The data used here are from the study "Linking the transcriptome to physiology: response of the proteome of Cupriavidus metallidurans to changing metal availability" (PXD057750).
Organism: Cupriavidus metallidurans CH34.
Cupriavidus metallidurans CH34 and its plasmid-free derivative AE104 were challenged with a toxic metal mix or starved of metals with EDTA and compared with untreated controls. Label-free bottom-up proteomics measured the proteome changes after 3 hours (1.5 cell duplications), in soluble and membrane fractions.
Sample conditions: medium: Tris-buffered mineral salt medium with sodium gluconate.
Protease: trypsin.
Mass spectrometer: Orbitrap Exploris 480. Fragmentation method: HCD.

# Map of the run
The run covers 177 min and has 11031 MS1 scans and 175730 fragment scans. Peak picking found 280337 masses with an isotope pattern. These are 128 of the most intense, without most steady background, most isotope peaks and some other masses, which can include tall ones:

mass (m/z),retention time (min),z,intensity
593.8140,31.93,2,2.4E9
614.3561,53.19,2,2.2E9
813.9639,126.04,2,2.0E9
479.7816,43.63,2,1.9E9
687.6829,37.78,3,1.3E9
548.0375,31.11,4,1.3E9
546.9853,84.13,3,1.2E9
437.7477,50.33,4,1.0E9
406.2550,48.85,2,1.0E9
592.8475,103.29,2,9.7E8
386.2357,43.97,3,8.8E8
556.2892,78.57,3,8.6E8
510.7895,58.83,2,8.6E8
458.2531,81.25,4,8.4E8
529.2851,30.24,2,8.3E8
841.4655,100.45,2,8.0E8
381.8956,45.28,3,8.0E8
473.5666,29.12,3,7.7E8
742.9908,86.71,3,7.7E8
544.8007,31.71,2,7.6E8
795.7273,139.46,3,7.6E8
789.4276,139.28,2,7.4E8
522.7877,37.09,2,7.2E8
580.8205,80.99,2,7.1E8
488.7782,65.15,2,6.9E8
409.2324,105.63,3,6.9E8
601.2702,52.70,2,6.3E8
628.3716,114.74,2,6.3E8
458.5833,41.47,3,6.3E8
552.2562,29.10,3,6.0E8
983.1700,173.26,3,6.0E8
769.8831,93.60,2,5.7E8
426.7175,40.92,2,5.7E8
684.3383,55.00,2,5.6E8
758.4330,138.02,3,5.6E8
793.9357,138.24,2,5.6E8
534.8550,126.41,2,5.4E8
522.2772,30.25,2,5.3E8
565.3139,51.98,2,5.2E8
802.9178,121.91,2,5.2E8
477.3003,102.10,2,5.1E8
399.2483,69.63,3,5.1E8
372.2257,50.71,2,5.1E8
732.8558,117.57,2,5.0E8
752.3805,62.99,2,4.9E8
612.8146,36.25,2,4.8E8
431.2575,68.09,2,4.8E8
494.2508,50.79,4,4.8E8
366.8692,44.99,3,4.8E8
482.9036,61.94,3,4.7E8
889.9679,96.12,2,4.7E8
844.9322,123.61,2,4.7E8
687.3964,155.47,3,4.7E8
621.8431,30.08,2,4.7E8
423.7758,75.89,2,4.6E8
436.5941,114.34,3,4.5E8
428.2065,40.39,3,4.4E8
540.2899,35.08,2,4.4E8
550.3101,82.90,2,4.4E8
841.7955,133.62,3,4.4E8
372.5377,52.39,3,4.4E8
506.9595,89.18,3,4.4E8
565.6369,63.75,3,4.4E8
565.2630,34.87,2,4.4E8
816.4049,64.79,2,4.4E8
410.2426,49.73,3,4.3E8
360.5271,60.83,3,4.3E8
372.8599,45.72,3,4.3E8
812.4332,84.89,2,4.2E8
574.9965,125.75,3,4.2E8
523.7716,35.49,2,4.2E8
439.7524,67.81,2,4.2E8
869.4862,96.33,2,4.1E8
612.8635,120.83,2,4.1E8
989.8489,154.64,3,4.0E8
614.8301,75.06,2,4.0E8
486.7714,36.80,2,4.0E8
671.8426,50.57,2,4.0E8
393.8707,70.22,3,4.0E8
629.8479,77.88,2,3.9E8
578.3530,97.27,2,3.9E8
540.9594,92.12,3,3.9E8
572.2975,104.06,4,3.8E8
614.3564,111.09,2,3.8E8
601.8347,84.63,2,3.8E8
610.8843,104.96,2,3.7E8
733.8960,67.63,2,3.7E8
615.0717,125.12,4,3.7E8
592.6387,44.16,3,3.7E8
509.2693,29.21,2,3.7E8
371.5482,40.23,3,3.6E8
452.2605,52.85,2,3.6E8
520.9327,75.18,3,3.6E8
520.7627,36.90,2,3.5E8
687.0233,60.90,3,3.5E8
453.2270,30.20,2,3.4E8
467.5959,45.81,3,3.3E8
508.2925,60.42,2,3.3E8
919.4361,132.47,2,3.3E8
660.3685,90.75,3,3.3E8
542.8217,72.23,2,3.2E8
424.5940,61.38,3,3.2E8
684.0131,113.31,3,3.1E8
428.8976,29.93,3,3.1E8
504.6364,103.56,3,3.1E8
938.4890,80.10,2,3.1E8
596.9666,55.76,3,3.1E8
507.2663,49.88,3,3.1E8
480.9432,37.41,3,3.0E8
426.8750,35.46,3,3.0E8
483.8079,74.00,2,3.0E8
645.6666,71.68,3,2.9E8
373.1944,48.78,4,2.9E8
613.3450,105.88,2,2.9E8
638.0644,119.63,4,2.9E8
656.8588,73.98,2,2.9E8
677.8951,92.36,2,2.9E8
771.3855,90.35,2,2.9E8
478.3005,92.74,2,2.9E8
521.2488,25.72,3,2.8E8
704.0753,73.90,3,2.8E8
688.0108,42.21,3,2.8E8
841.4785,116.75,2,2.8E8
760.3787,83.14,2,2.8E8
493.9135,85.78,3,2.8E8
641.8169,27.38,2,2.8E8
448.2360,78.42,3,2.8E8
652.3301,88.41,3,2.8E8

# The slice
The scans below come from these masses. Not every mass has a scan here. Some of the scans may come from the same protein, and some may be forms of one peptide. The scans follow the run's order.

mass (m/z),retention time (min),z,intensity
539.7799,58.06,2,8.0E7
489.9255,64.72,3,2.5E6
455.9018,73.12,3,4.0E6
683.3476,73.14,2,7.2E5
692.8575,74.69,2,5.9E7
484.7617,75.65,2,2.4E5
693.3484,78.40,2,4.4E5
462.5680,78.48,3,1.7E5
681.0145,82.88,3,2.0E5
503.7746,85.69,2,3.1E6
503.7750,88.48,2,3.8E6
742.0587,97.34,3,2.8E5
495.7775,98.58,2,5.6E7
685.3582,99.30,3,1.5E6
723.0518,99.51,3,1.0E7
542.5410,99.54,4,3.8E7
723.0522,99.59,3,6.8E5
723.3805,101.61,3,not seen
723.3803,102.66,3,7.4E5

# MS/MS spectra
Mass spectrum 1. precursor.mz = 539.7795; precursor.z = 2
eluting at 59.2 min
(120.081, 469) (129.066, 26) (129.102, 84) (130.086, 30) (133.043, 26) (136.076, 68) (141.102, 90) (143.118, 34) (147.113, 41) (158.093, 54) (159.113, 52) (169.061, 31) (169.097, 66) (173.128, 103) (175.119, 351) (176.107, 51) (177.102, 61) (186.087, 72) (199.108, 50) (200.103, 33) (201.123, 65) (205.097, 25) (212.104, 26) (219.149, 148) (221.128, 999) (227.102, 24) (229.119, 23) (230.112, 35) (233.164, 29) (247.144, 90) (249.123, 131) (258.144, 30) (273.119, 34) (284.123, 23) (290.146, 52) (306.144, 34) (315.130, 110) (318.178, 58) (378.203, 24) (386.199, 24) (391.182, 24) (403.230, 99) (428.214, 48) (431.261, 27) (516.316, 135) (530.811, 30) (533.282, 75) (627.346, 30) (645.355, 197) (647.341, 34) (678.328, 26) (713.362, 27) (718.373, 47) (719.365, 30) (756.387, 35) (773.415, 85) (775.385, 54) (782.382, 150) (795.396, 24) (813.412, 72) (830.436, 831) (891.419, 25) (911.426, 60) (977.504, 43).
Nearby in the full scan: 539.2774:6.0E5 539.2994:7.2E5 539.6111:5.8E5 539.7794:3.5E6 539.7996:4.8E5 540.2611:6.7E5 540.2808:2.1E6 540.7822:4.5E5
Interpreted peaks: 175.119 (y1 +R) | 290.146 (y2 +D) | 403.230 (y3 +I) | 516.316 (y4 +I) | 645.355 (y5 +E) | 773.415 (y6 +Q) | 830.436 (y7 +G) | 977.504 (y8 +F) | 249.123 (b2 +TF) | 306.144 (b3 +G) | 158.093 (y1-NH3) | 273.119 (y2-NH3) | 386.199 (y3-NH3) | 627.346 (y5-H2O) | 756.387 (y6-NH3) | 378.203 (y6-H2O 2+) | 813.412 (y7-NH3) | 221.128 (a2) | 177.102 (internal FG-CO) | 186.087 (internal GQ) | 201.123 (internal ID-CO) | 205.097 (internal FG) | 229.119 (internal ID) | 315.130 (internal GQE) | 428.214 (internal GQEI) | 120.081 (immonium F)
Rank 1: TFGQEIIDR (prob. 99%)
Source protein: Ornithine carbamoyltransferase (argF, Q1LJA1)

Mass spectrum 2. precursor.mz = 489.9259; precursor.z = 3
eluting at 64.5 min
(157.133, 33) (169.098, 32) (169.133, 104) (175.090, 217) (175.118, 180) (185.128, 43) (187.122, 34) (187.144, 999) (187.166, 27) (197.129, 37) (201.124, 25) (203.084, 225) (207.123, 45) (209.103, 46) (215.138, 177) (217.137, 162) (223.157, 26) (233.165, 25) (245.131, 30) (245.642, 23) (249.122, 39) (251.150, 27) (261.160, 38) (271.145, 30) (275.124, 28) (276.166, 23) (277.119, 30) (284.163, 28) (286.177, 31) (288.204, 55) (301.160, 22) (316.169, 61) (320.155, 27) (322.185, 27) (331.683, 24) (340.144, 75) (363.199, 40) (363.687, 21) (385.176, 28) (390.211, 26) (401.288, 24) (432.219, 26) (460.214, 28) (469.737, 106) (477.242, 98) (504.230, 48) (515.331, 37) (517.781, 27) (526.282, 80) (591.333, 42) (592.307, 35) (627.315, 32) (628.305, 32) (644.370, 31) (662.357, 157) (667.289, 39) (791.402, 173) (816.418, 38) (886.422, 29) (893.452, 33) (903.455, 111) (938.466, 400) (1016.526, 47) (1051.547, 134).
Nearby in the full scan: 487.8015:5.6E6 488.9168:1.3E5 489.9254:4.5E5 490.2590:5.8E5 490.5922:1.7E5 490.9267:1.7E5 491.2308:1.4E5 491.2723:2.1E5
Interpreted peaks: 175.118 (y1 +R) | 276.166 (y2 +T) | 363.199 (y3 +S) | 477.242 (y4 +N) | 662.357 (y5 +K(+57.02)) | 331.683 (y5 2+) | 791.402 (y6 +E) | 938.466 (y7 +F) | 469.737 (y7 2+) | 1051.547 (y8 +I) | 526.282 (y8 2+) | 627.315 (y10 2+ +AM) | 215.138 (b2 +TL) | 286.177 (b3 +A) | 460.214 (y4-NH3) | 197.129 (b2-H2O) | 187.144 (a2) | 157.133 (internal LA-CO) | 175.090 (internal AM-CO) | 185.128 (internal LA) | 203.084 (internal AM) | 217.137 (internal MI-CO) | 233.165 (internal IF-CO) | 245.131 (internal MI) | 249.122 (internal FE-CO) | 261.160 (internal IF) | 277.119 (internal FE) | 316.169 (internal LAM)
Rank 1: TLAMIFEK(+57.02)NSTR (prob. 90%)
Source protein: Ornithine carbamoyltransferase (argF, Q1LJA1)

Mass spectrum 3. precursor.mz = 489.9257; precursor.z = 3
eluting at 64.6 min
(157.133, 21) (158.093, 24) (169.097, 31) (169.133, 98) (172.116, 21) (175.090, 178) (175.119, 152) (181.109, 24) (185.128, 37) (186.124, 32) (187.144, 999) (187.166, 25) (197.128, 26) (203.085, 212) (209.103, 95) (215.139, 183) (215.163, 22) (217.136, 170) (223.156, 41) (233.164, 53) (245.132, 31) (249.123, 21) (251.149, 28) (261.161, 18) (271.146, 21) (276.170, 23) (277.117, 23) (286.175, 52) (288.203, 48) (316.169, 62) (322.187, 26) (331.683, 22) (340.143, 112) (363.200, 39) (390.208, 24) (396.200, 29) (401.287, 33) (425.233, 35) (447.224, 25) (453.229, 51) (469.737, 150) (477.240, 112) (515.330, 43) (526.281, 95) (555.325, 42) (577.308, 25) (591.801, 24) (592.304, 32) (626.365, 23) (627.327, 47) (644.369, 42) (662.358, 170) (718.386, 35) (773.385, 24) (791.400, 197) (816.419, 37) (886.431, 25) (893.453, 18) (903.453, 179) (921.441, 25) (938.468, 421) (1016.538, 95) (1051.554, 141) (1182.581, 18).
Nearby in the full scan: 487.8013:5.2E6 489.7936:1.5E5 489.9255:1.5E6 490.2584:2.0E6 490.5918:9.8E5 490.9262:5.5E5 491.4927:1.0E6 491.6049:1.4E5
The same precursor as scan 2 and at about the same time. Shared peaks include that scan's y5, y5 2+, y6, y7, y7 2+, y8, y8 2+ and y10 2+.
Interpreted peaks: 175.119 (y1 +R) | 276.170 (y2 +T) | 363.200 (y3 +S) | 477.240 (y4 +N) | 662.358 (y5 +K(+57.02)) | 331.683 (y5 2+) | 791.400 (y6 +E) | 396.200 (y6 2+) | 938.468 (y7 +F) | 469.737 (y7 2+) | 1051.554 (y8 +I) | 526.281 (y8 2+) | 1182.581 (y9 +M) | 591.801 (y9 2+) | 627.327 (y10 2+ +A) | 215.139 (b2 +TL) | 286.175 (b3 +A) | 158.093 (y1-NH3) | 773.385 (y6-H2O) | 921.441 (y7-NH3) | 197.128 (b2-H2O) | 187.144 (a2) | 157.133 (internal LA-CO) | 175.090 (internal AM-CO) | 185.128 (internal LA) | 203.085 (internal AM) | 217.136 (internal MI-CO) | 233.164 (internal IF-CO) | 245.132 (internal MI) | 249.123 (internal FE-CO) | 261.161 (internal IF) | 277.117 (internal FE) | 316.169 (internal LAM) | 592.304 (y9 2+ isotope)
Rank 1: TLAMIFEK(+57.02)NSTR (prob. 90%)
Source protein: Ornithine carbamoyltransferase (argF, Q1LJA1)

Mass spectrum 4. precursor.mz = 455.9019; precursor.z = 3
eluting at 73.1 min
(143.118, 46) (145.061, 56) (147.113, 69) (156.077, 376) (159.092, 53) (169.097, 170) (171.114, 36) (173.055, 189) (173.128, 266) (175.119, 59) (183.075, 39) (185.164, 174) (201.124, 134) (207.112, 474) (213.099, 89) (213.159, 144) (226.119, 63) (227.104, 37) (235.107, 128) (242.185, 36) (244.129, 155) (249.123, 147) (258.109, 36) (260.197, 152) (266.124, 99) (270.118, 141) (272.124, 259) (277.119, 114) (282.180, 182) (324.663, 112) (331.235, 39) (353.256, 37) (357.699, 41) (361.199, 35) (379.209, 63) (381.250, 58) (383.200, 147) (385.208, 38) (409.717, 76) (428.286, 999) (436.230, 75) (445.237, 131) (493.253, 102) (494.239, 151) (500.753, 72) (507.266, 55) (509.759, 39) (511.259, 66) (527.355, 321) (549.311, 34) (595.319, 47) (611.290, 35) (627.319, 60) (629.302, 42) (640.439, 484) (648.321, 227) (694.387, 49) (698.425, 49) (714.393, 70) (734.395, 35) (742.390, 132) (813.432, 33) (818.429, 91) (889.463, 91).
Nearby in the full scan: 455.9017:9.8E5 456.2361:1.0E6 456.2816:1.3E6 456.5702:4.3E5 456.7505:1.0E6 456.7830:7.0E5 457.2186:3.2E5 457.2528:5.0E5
Interpreted peaks: 156.077 (y1 +H) | 213.099 (y2 +G) | 270.118 (y3 +G) | 383.200 (y4 +L) | 511.259 (y5 +Q) | 648.321 (y6 +H) | 324.663 (y6 2+) | 818.429 (y8 +GI) | 409.717 (y8 2+) | 889.463 (y9 +A) | 445.237 (y9 2+) | 509.759 (y10 2+ +E) | 201.124 (b2 +LS) | 494.239 (y5-NH3) | 500.753 (y10-H2O 2+) | 173.128 (a2) | 258.109 (internal EAG) | 379.209 (internal IHQ) | 436.230 (internal GIHQ)
Rank 1: LSFEAGIHQLGGH (prob. 99%)
Source protein: Ornithine carbamoyltransferase (argF, Q1LJA1)

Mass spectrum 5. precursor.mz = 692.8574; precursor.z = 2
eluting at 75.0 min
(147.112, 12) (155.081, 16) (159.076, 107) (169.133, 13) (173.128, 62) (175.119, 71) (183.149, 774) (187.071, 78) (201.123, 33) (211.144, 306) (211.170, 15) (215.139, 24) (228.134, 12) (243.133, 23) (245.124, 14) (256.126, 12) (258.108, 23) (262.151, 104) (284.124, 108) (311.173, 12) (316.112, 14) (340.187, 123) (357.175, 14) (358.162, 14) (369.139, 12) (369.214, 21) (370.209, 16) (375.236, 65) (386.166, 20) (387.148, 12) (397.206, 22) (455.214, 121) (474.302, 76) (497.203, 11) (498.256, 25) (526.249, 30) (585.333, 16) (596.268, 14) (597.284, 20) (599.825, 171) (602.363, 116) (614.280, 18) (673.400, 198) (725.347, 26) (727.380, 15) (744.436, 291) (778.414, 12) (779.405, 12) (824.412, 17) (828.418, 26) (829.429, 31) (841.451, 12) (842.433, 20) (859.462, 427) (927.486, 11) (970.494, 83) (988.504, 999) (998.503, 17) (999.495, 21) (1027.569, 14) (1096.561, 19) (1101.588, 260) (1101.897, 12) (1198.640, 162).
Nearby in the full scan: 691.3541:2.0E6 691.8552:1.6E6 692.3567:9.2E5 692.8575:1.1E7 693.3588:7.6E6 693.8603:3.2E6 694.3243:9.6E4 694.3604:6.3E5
Interpreted peaks: 175.119 (y1 +R) | 262.151 (y2 +S) | 375.236 (y3 +I) | 474.302 (y4 +V) | 602.363 (y5 +Q) | 673.400 (y6 +A) | 744.436 (y7 +A) | 859.462 (y8 +D) | 988.504 (y9 +E) | 1101.588 (y10 +I) | 1198.640 (y11 +P) | 599.825 (y11 2+) | 187.071 (b2 +GE) | 284.124 (b3 +P) | 397.206 (b4 +I) | 526.249 (b5 +E) | 245.124 (y2-NH3) | 585.333 (y5-NH3) | 841.451 (y8-H2O) | 842.433 (y8-NH3) | 970.494 (y9-H2O) | 159.076 (a2) | 256.126 (a3) | 369.214 (a4) | 498.256 (a5) | 173.128 (internal IS-CO) | 183.149 (internal PI-CO) | 201.123 (internal IS) | 211.144 (internal PI) | 215.139 (internal IE-CO) | 228.134 (internal QV) | 243.133 (internal IE) | 258.108 (internal DAA) | 316.112 (internal EDA) | 340.187 (internal EPI) | 358.162 (internal IED) | 370.209 (internal AAQV) | 386.166 (internal DAAQ) | 387.148 (internal EDAA) | 455.214 (internal PIED) | 597.284 (internal PIEDAA)
Rank 1: GEPIEDAAQVISR (prob. 99%)
Source protein: Ornithine carbamoyltransferase (argF, Q1LJA1)

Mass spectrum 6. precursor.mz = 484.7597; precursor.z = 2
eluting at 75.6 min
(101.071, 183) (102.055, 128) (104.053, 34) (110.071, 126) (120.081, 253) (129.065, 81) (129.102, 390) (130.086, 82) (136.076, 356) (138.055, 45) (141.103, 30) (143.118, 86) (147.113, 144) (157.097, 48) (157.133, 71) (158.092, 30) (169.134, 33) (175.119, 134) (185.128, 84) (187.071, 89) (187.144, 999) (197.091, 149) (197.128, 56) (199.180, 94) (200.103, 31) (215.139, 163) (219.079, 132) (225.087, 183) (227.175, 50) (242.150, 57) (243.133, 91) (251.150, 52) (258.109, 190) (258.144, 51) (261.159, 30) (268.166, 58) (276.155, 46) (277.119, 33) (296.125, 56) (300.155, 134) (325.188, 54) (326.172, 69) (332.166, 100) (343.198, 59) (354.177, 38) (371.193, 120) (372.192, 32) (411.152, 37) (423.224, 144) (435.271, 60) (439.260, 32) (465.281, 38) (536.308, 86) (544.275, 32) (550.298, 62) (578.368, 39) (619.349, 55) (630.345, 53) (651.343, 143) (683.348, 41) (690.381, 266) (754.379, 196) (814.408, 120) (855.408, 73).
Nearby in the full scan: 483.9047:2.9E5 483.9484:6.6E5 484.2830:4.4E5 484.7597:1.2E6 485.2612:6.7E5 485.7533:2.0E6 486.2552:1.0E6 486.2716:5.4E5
Interpreted peaks: 147.113 (y1 +K) | 276.155 (y2 +E) | 423.224 (y3 +F) | 536.308 (y4 +I) | 683.348 (y5 +M(+15.99)) | 754.379 (y6 +A) | 215.139 (b2 +TL) | 129.102 (y1-H2O) | 130.086 (y1-NH3) | 258.144 (y2-H2O) | 619.349 (y5-CH4SO) | 690.381 (y6-CH4SO) | 197.128 (b2-H2O) | 268.166 (b3-H2O) | 187.144 (a2) | 332.166 (internal LAM(+15.99)) | 102.055 (immonium E) | 104.053 (immonium M) | 120.081 (immonium F)
Rank 1: TLAM(+15.99)IFEK (prob. 99%)
Source protein: Ornithine carbamoyltransferase (argF, Q1LJA1)
Looks chimeric with: GVYTDFLR (2+, m/z 485.75): 157.097 (b2) | 175.119 (y1) | 435.271 (y3) | 550.298 (y4) | 651.343 (y5) | 814.408 (y6)

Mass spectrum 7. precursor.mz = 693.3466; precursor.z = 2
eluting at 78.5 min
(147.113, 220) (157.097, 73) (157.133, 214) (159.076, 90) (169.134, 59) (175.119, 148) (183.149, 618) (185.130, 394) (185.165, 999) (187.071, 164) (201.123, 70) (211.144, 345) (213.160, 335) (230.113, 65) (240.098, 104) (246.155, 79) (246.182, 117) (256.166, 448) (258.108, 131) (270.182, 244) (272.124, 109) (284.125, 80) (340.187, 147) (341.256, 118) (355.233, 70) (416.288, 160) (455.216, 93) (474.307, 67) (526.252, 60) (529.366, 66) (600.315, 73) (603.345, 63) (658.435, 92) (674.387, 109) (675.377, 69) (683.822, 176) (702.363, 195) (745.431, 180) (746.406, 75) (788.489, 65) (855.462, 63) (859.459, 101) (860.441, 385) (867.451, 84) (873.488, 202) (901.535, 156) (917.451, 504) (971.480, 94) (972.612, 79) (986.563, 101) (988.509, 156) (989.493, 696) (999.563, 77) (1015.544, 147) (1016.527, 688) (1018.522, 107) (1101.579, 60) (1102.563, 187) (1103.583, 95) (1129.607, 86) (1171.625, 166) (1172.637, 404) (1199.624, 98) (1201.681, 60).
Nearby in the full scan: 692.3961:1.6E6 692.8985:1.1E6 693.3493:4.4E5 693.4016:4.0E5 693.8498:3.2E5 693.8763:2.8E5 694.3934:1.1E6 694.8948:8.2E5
Compared with scan 5, the neutral mass is about 0.98 Da heavier. Recurring here: that scan's b2, b3, b5, y1 and y4. Moved by the same mass: that scan's y5 to 603.345, y6 to 674.387, y7 to 745.431, y8 to 860.441, y9 to 989.493.
Interpreted peaks: 175.119 (y1 +R) | 474.307 (y4 +VIS) | 603.345 (y5 +Q(+0.98)) | 674.387 (y6 +A) | 745.431 (y7 +A) | 860.441 (y8 +D) | 989.493 (y9 +E) | 1102.563 (y10 +I) | 1199.624 (y11 +P) | 600.315 (y11 2+) | 187.071 (b2 +GE) | 284.125 (b3 +P) | 526.252 (b5 +IE) | 971.480 (y9-H2O) | 159.076 (a2) | 258.108 (internal DAA) | 272.124 (internal AAQ(+0.98)) | 340.187 (internal EPI) | 455.216 (internal PIED)
Rank 1: GEPIEDAAQ(+0.98)VISR (prob. 98%)
Source protein: Ornithine carbamoyltransferase (argF, Q1LJA1)

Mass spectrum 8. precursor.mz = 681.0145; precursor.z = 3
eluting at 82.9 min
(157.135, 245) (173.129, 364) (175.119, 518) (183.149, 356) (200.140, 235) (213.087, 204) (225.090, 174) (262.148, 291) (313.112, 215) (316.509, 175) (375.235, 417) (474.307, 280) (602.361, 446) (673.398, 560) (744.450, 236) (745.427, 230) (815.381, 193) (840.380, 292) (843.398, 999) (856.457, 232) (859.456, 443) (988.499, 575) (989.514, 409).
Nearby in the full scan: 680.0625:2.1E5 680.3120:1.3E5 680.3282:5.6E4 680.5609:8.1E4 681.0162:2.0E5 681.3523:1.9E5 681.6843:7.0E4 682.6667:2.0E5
Compared with scan 5, this peptide measures about 656.32 Da heavier. Recurring here: that scan's y2, y3, y4, y5, y6, y7, y8 and y9. Moved by the same mass: that scan's b2 to 843.398 (b8 here).
Interpreted peaks: 175.119 (y1 +R) | 262.148 (y2 +S) | 375.235 (y3 +I) | 474.307 (y4 +V) | 602.361 (y5 +Q) | 673.398 (y6 +A) | 744.450 (y7 +A) | 859.456 (y8 +D) | 988.499 (y9 +E) | 843.398 (b8) | 313.112 (b3-H2O)
Rank 1: DSQLGRGEPIEDAAQVISR (prob. 99%)
Source protein: Ornithine carbamoyltransferase (argF, Q1LJA1)

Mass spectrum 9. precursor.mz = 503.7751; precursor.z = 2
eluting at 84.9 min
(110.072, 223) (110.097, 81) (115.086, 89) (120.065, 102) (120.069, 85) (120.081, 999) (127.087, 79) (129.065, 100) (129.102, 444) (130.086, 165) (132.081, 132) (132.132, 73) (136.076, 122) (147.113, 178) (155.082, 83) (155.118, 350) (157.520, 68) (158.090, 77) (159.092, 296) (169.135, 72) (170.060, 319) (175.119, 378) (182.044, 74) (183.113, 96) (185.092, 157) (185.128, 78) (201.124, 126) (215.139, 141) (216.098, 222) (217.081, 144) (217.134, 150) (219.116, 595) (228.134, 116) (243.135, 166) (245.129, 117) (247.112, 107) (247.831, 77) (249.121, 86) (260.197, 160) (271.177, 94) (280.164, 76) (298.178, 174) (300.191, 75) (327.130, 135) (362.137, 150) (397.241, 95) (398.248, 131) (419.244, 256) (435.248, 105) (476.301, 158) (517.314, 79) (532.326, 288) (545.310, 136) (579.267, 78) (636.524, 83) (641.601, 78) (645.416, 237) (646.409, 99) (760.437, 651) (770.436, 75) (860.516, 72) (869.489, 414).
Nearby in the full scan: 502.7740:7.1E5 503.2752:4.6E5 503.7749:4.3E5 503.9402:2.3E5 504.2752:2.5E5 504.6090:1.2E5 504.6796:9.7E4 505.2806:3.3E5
Interpreted peaks: 175.119 (y1 +R) | 419.244 (y3 +MI) | 532.326 (y4 +I) | 645.416 (y5 +I) | 760.437 (y6 +D) | 247.112 (b2 +M(+15.99)V) | 362.137 (b3 +D) | 158.090 (y1-NH3) | 271.177 (y2-NH3) | 183.113 (b2-CH4SO) | 219.116 (a2)
Rank 1: M(+15.99)VDIIMIR (prob. 99%)
Source protein: Ornithine carbamoyltransferase (argF, Q1LJA1)

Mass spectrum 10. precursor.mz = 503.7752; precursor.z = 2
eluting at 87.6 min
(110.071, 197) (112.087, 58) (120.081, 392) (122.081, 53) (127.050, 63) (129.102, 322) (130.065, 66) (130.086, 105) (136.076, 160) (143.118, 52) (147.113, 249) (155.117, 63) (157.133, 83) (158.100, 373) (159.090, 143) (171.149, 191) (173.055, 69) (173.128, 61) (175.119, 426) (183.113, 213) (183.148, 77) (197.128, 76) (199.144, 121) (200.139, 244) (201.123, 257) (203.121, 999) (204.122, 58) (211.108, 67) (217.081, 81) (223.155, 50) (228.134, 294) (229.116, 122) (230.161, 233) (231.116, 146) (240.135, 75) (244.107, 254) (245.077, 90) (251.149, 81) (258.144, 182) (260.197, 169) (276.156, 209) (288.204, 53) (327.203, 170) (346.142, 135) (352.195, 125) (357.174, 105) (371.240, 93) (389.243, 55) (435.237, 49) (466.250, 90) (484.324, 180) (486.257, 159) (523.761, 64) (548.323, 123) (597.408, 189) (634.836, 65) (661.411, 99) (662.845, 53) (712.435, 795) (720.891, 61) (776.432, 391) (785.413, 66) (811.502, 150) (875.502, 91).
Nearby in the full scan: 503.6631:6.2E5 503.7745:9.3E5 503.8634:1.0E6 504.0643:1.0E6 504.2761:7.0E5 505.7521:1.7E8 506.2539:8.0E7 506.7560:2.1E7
Interpreted peaks: 175.119 (y1 +R) | 288.204 (y2 +I) | 435.237 (y3 +M(+15.99)) | 548.323 (y4 +I) | 661.411 (y5 +I) | 776.432 (y6 +D) | 875.502 (y7 +V) | 231.116 (b2 +MV) | 346.142 (b3 +D) | 371.240 (y3-CH4SO) | 484.324 (y4-CH4SO) | 597.408 (y5-CH4SO) | 712.435 (y6-CH4SO) | 811.502 (y7-CH4SO) | 203.121 (a2) | 112.087 (immonium R-NH3) | 204.122 (a2 isotope)
Rank 1: MVDIIM(+15.99)IR (prob. 99%)
Source protein: Ornithine carbamoyltransferase (argF, Q1LJA1)

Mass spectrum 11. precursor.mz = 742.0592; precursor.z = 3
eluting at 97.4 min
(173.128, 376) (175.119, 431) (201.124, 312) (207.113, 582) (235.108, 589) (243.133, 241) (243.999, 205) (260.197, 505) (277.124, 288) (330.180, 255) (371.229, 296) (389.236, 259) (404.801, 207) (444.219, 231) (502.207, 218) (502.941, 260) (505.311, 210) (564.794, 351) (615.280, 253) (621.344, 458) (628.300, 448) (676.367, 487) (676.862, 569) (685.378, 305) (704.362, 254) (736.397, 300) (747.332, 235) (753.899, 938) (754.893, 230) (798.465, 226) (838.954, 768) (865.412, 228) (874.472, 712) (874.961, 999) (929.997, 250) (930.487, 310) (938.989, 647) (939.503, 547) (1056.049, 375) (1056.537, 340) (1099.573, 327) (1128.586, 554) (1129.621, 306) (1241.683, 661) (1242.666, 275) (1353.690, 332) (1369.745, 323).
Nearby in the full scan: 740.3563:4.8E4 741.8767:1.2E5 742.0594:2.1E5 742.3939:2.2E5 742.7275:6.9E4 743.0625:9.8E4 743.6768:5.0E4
Against scan 4, this peptide measures about 858.47 Da heavier. Recurring here: that scan's b2. Shifted by that mass, divided by the ion's charge: scan 4's y3 to 1128.586 (y10 here), y4 to 1241.683 (y11 here), y5 to 1369.745 (y12 here), y6 2+ to 753.899 (y13 2+ here), y8 2+ to 838.954 (y15 2+ here).
Interpreted peaks: 175.119 (y1 +R) | 1128.586 (y10) | 564.794 (y10 2+) | 1241.683 (y11 +L) | 621.344 (y11 2+) | 1369.745 (y12 +Q) | 685.378 (y12 2+) | 753.899 (y13 2+ +H) | 838.954 (y15 2+ +GI) | 874.472 (y16 2+ +A) | 938.989 (y17 2+ +E) | 1056.049 (y19 2+ +SF) | 704.362 (y19 3+) | 201.124 (b2 +LS) | 676.367 (y12-H2O 2+) | 676.862 (y12-NH3 2+) | 929.997 (y17-H2O 2+) | 930.487 (y17-NH3 2+) | 330.180 (b3-H2O) | 173.128 (a2) | 736.397 (precursor-NH3 3+) | 207.113 (internal SF-CO) | 235.108 (internal SF)
Rank 1: LSFEAGIHQLGGH(+57.02)AVFLNTR (prob. 65%) / none of these (prob. 35%)
Source protein: Ornithine carbamoyltransferase (argF, Q1LJA1), if the peptide is right

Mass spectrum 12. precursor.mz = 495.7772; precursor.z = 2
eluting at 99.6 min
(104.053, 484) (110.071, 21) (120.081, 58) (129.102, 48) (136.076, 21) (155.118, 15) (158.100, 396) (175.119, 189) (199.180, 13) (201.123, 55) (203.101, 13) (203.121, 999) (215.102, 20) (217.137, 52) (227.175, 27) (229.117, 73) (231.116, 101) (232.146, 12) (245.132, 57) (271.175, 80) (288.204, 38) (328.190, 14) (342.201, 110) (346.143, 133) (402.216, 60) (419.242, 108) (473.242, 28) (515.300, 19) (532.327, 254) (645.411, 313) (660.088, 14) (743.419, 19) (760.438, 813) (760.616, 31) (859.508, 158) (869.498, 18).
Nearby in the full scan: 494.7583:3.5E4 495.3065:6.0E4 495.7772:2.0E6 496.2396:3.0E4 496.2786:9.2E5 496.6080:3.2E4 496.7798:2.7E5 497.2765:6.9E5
Compared with scan 9, this peptide measures about 16.00 Da lighter. Shared peaks include scan 9's y1, y3, y4, y5 and y6. Shifted by that mass: that scan's b2 to 231.116, b3 to 346.143.
Interpreted peaks: 175.119 (y1 +R) | 288.204 (y2 +I) | 419.242 (y3 +M) | 532.327 (y4 +I) | 645.411 (y5 +I) | 760.438 (y6 +D) | 859.508 (y7 +V) | 231.116 (b2 +MV) | 346.143 (b3 +D) | 271.175 (y2-NH3) | 402.216 (y3-NH3) | 515.300 (y4-NH3) | 203.121 (a2) | 199.180 (internal II-CO) | 201.123 (internal DI-CO) | 215.102 (internal VD) | 217.137 (internal IM-CO) | 227.175 (internal II) | 229.117 (internal DI) | 245.132 (internal IM) | 342.201 (internal DII) | 473.242 (internal DIIM) | 104.053 (immonium M)
Rank 1: MVDIIMIR (prob. 99%)
Source protein: Ornithine carbamoyltransferase (argF, Q1LJA1)

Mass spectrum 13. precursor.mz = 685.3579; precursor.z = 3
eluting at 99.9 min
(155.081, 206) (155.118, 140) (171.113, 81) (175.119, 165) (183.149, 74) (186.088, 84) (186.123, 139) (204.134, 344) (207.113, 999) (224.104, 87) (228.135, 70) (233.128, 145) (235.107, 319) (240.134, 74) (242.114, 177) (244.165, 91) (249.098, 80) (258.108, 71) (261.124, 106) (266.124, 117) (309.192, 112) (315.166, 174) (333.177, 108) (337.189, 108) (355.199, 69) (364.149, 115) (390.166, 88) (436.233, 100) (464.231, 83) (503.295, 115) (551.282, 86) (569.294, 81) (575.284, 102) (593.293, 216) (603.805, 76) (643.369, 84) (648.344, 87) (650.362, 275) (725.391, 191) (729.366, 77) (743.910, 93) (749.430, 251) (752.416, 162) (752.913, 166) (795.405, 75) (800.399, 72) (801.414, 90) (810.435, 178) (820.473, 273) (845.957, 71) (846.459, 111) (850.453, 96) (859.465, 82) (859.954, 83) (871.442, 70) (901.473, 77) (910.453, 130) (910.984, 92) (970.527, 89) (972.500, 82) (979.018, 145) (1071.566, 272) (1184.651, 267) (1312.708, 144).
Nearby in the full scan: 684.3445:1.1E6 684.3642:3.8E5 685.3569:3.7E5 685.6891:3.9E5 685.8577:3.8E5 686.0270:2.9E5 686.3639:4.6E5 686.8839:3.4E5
Interpreted peaks: 175.119 (y1 +R) | 503.295 (y4 +LNT) | 650.362 (y5 +F) | 749.430 (y6 +V) | 820.473 (y7 +A) | 1071.566 (y10 +GGH) | 1184.651 (y11 +L) | 1312.708 (y12 +Q) | 725.391 (y13 2+ +H) | 810.435 (y15 2+ +GI) | 845.957 (y16 2+ +A) | 235.107 (b2 +SF) | 364.149 (b3 +E) | 648.344 (y12-NH3 2+) | 901.473 (y17-H2O 2+) | 207.113 (a2) | 171.113 (internal GI) | 228.135 (internal LN) | 258.108 (internal EAG) | 266.124 (internal HQ) | 846.459 (y16 2+ isotope)
Rank 1: SFEAGIHQLGGHAVFLNTR (prob. 99%)
Source protein: Ornithine carbamoyltransferase (argF, Q1LJA1)

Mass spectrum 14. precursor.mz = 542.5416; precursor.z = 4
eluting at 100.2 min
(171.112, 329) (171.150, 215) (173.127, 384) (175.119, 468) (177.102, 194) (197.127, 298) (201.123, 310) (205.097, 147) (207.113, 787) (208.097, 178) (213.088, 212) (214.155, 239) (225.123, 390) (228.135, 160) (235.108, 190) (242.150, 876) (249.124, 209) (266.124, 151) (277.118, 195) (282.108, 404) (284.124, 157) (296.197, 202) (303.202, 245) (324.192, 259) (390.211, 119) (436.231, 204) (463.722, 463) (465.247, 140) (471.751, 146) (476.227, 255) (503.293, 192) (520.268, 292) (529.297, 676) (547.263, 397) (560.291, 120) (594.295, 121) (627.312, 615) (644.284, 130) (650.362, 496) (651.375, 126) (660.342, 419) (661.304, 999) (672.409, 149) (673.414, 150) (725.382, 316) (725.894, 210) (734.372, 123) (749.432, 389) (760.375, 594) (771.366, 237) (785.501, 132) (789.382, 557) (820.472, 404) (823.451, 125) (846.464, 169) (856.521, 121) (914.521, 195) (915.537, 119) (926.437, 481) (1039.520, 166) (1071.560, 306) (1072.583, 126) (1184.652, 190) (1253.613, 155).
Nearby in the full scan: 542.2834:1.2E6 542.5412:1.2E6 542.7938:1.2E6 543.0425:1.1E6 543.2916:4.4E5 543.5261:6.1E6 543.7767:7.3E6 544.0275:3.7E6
Against scan 13, the neutral mass is about 113.09 Da heavier. Shared peaks include that scan's y1, y4, y5, y6, y7, y10, y11 and y13 2+.
Interpreted peaks: 175.119 (y1 +R) | 390.211 (y3 +NT) | 503.293 (y4 +L) | 650.362 (y5 +F) | 749.432 (y6 +V) | 820.472 (y7 +A) | 1071.560 (y10 +GGH) | 1184.652 (y11 +L) | 725.382 (y13 2+ +HQ) | 201.123 (b2 +LS) | 173.127 (a2)
Rank 1: LSFEAGIHQLGGHAVFLNTR (prob. 99%)
Source protein: Ornithine carbamoyltransferase (argF, Q1LJA1)

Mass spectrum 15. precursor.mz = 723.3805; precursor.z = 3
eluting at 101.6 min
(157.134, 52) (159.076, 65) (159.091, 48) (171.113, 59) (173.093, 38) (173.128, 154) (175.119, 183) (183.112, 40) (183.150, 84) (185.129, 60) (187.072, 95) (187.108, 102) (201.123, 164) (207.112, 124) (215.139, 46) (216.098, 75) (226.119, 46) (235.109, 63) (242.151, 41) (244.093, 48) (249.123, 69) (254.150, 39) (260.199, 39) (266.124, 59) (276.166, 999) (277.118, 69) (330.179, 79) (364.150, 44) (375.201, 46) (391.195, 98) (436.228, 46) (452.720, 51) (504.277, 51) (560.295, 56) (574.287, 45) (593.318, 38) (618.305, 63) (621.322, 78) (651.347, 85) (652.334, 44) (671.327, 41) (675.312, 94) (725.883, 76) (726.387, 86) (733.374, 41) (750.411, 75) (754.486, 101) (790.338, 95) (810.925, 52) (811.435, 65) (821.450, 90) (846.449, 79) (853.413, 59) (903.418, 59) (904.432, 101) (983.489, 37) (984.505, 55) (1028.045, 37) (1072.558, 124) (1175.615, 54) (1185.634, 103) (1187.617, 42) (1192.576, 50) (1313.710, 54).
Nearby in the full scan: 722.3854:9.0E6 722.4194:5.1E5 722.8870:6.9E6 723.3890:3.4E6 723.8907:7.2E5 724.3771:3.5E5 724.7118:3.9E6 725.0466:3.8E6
Relative to scan 14, the neutral mass is about 0.98 Da heavier. The peaks in common include scan 14's b2 and y1. Shifted by that mass: that scan's y3 to 391.195, y4 to 504.277, y5 to 651.347, y6 to 750.411, y7 to 821.450.
Interpreted peaks: 175.119 (y1 +R) | 276.166 (y2 +T) | 391.195 (y3 +N(+0.98)) | 504.277 (y4 +L) | 651.347 (y5 +F) | 750.411 (y6 +V) | 821.450 (y7 +A) | 1072.558 (y10 +GGH) | 1185.634 (y11 +L) | 593.318 (y11 2+) | 1313.710 (y12 +Q) | 725.883 (y13 2+ +H) | 810.925 (y15 2+ +GI) | 846.449 (y16 2+ +A) | 984.505 (y18 2+ +FE) | 201.123 (b2 +LS) | 983.489 (b9) | 733.374 (y6-NH3) | 183.112 (b2-H2O) | 330.179 (b3-H2O) | 173.128 (a2) | 171.113 (internal GI) | 207.112 (internal SF-CO) | 235.109 (internal SF) | 242.151 (internal QL) | 249.123 (internal FE-CO) | 266.124 (internal HQ) | 277.118 (internal FE) | 364.150 (internal SFE) | 436.228 (internal GIHQ) | 726.387 (y13 2+ isotope)
Rank 1: LSFEAGIHQLGGHAVFLN(+0.98)TR (prob. 99%)
Source protein: Ornithine carbamoyltransferase (argF, Q1LJA1)

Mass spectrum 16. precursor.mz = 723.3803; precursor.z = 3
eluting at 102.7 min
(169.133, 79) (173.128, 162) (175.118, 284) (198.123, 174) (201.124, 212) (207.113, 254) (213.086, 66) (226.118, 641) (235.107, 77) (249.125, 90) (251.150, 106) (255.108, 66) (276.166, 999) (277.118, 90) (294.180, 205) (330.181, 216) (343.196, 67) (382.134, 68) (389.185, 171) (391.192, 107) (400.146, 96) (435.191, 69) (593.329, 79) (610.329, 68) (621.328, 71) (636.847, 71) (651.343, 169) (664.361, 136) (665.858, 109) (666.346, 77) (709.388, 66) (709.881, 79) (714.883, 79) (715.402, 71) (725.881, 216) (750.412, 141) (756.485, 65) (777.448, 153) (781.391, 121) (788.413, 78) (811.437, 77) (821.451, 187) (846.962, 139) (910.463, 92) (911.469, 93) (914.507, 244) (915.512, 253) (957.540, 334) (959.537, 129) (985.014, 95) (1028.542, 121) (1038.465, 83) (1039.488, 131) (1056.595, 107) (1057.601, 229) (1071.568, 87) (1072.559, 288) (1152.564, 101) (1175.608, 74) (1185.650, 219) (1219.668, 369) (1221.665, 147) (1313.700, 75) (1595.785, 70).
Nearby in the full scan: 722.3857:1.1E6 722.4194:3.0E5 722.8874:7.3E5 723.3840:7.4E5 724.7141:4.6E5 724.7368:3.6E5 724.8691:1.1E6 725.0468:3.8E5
The same precursor as scan 15. The peaks in common include that scan's y5, y6, y7, y10, y11, y11 2+, y12 and y13 2+.
Interpreted peaks: 175.118 (y1 +R) | 276.166 (y2 +T) | 391.192 (y3 +N(+0.98)) | 651.343 (y5 +FL) | 750.412 (y6 +V) | 821.451 (y7 +A) | 1072.559 (y10 +GGH) | 1185.650 (y11 +L) | 593.329 (y11 2+) | 1313.700 (y12 +Q) | 725.881 (y13 2+ +H) | 201.124 (b2 +LS) | 330.181 (b3-H2O) | 173.128 (a2) | 435.191 (internal SFEA)
Rank 1: LSFEAGIHQLGGHAVFLN(+0.98)TR (prob. 99%)
Source protein: Ornithine carbamoyltransferase (argF, Q1LJA1)

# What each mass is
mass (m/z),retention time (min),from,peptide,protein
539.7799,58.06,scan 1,TFGQEIIDR,argF
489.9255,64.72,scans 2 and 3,TLAMIFEK(+57.02)NSTR,argF
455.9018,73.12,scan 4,LSFEAGIHQLGGH,argF
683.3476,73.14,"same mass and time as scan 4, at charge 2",LSFEAGIHQLGGH,argF
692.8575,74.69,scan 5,GEPIEDAAQVISR,argF
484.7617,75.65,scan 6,TLAM(+15.99)IFEK,argF
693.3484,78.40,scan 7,GEPIEDAAQ(+0.98)VISR,argF
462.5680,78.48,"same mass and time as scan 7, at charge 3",GEPIEDAAQ(+0.98)VISR,argF
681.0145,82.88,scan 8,DSQLGRGEPIEDAAQVISR,argF
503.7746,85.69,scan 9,M(+15.99)VDIIMIR,argF
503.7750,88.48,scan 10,MVDIIM(+15.99)IR,argF
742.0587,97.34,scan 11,LSFEAGIHQLGGH(+57.02)AVFLNTR (uncertain),"argF, if the peptide is right"
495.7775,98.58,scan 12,MVDIIMIR,argF
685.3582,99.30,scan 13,SFEAGIHQLGGHAVFLNTR,argF
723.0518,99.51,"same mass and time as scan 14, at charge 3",LSFEAGIHQLGGHAVFLNTR,argF
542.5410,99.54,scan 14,LSFEAGIHQLGGHAVFLNTR,argF
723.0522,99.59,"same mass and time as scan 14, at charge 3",LSFEAGIHQLGGHAVFLNTR,argF
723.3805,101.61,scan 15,LSFEAGIHQLGGHAVFLN(+0.98)TR,argF
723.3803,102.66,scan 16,LSFEAGIHQLGGHAVFLN(+0.98)TR,argF

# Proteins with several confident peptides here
- Scans 1, 2, 3, 4, 5, 6, 7, 8, 9, 10, 12, 13, 14, 15 and 16: 9 peptides of Ornithine carbamoyltransferase (argF, Q1LJA1). These scans cover residues 47-58 and 61-116 of its 307 residues. Scan 11 may belong here too.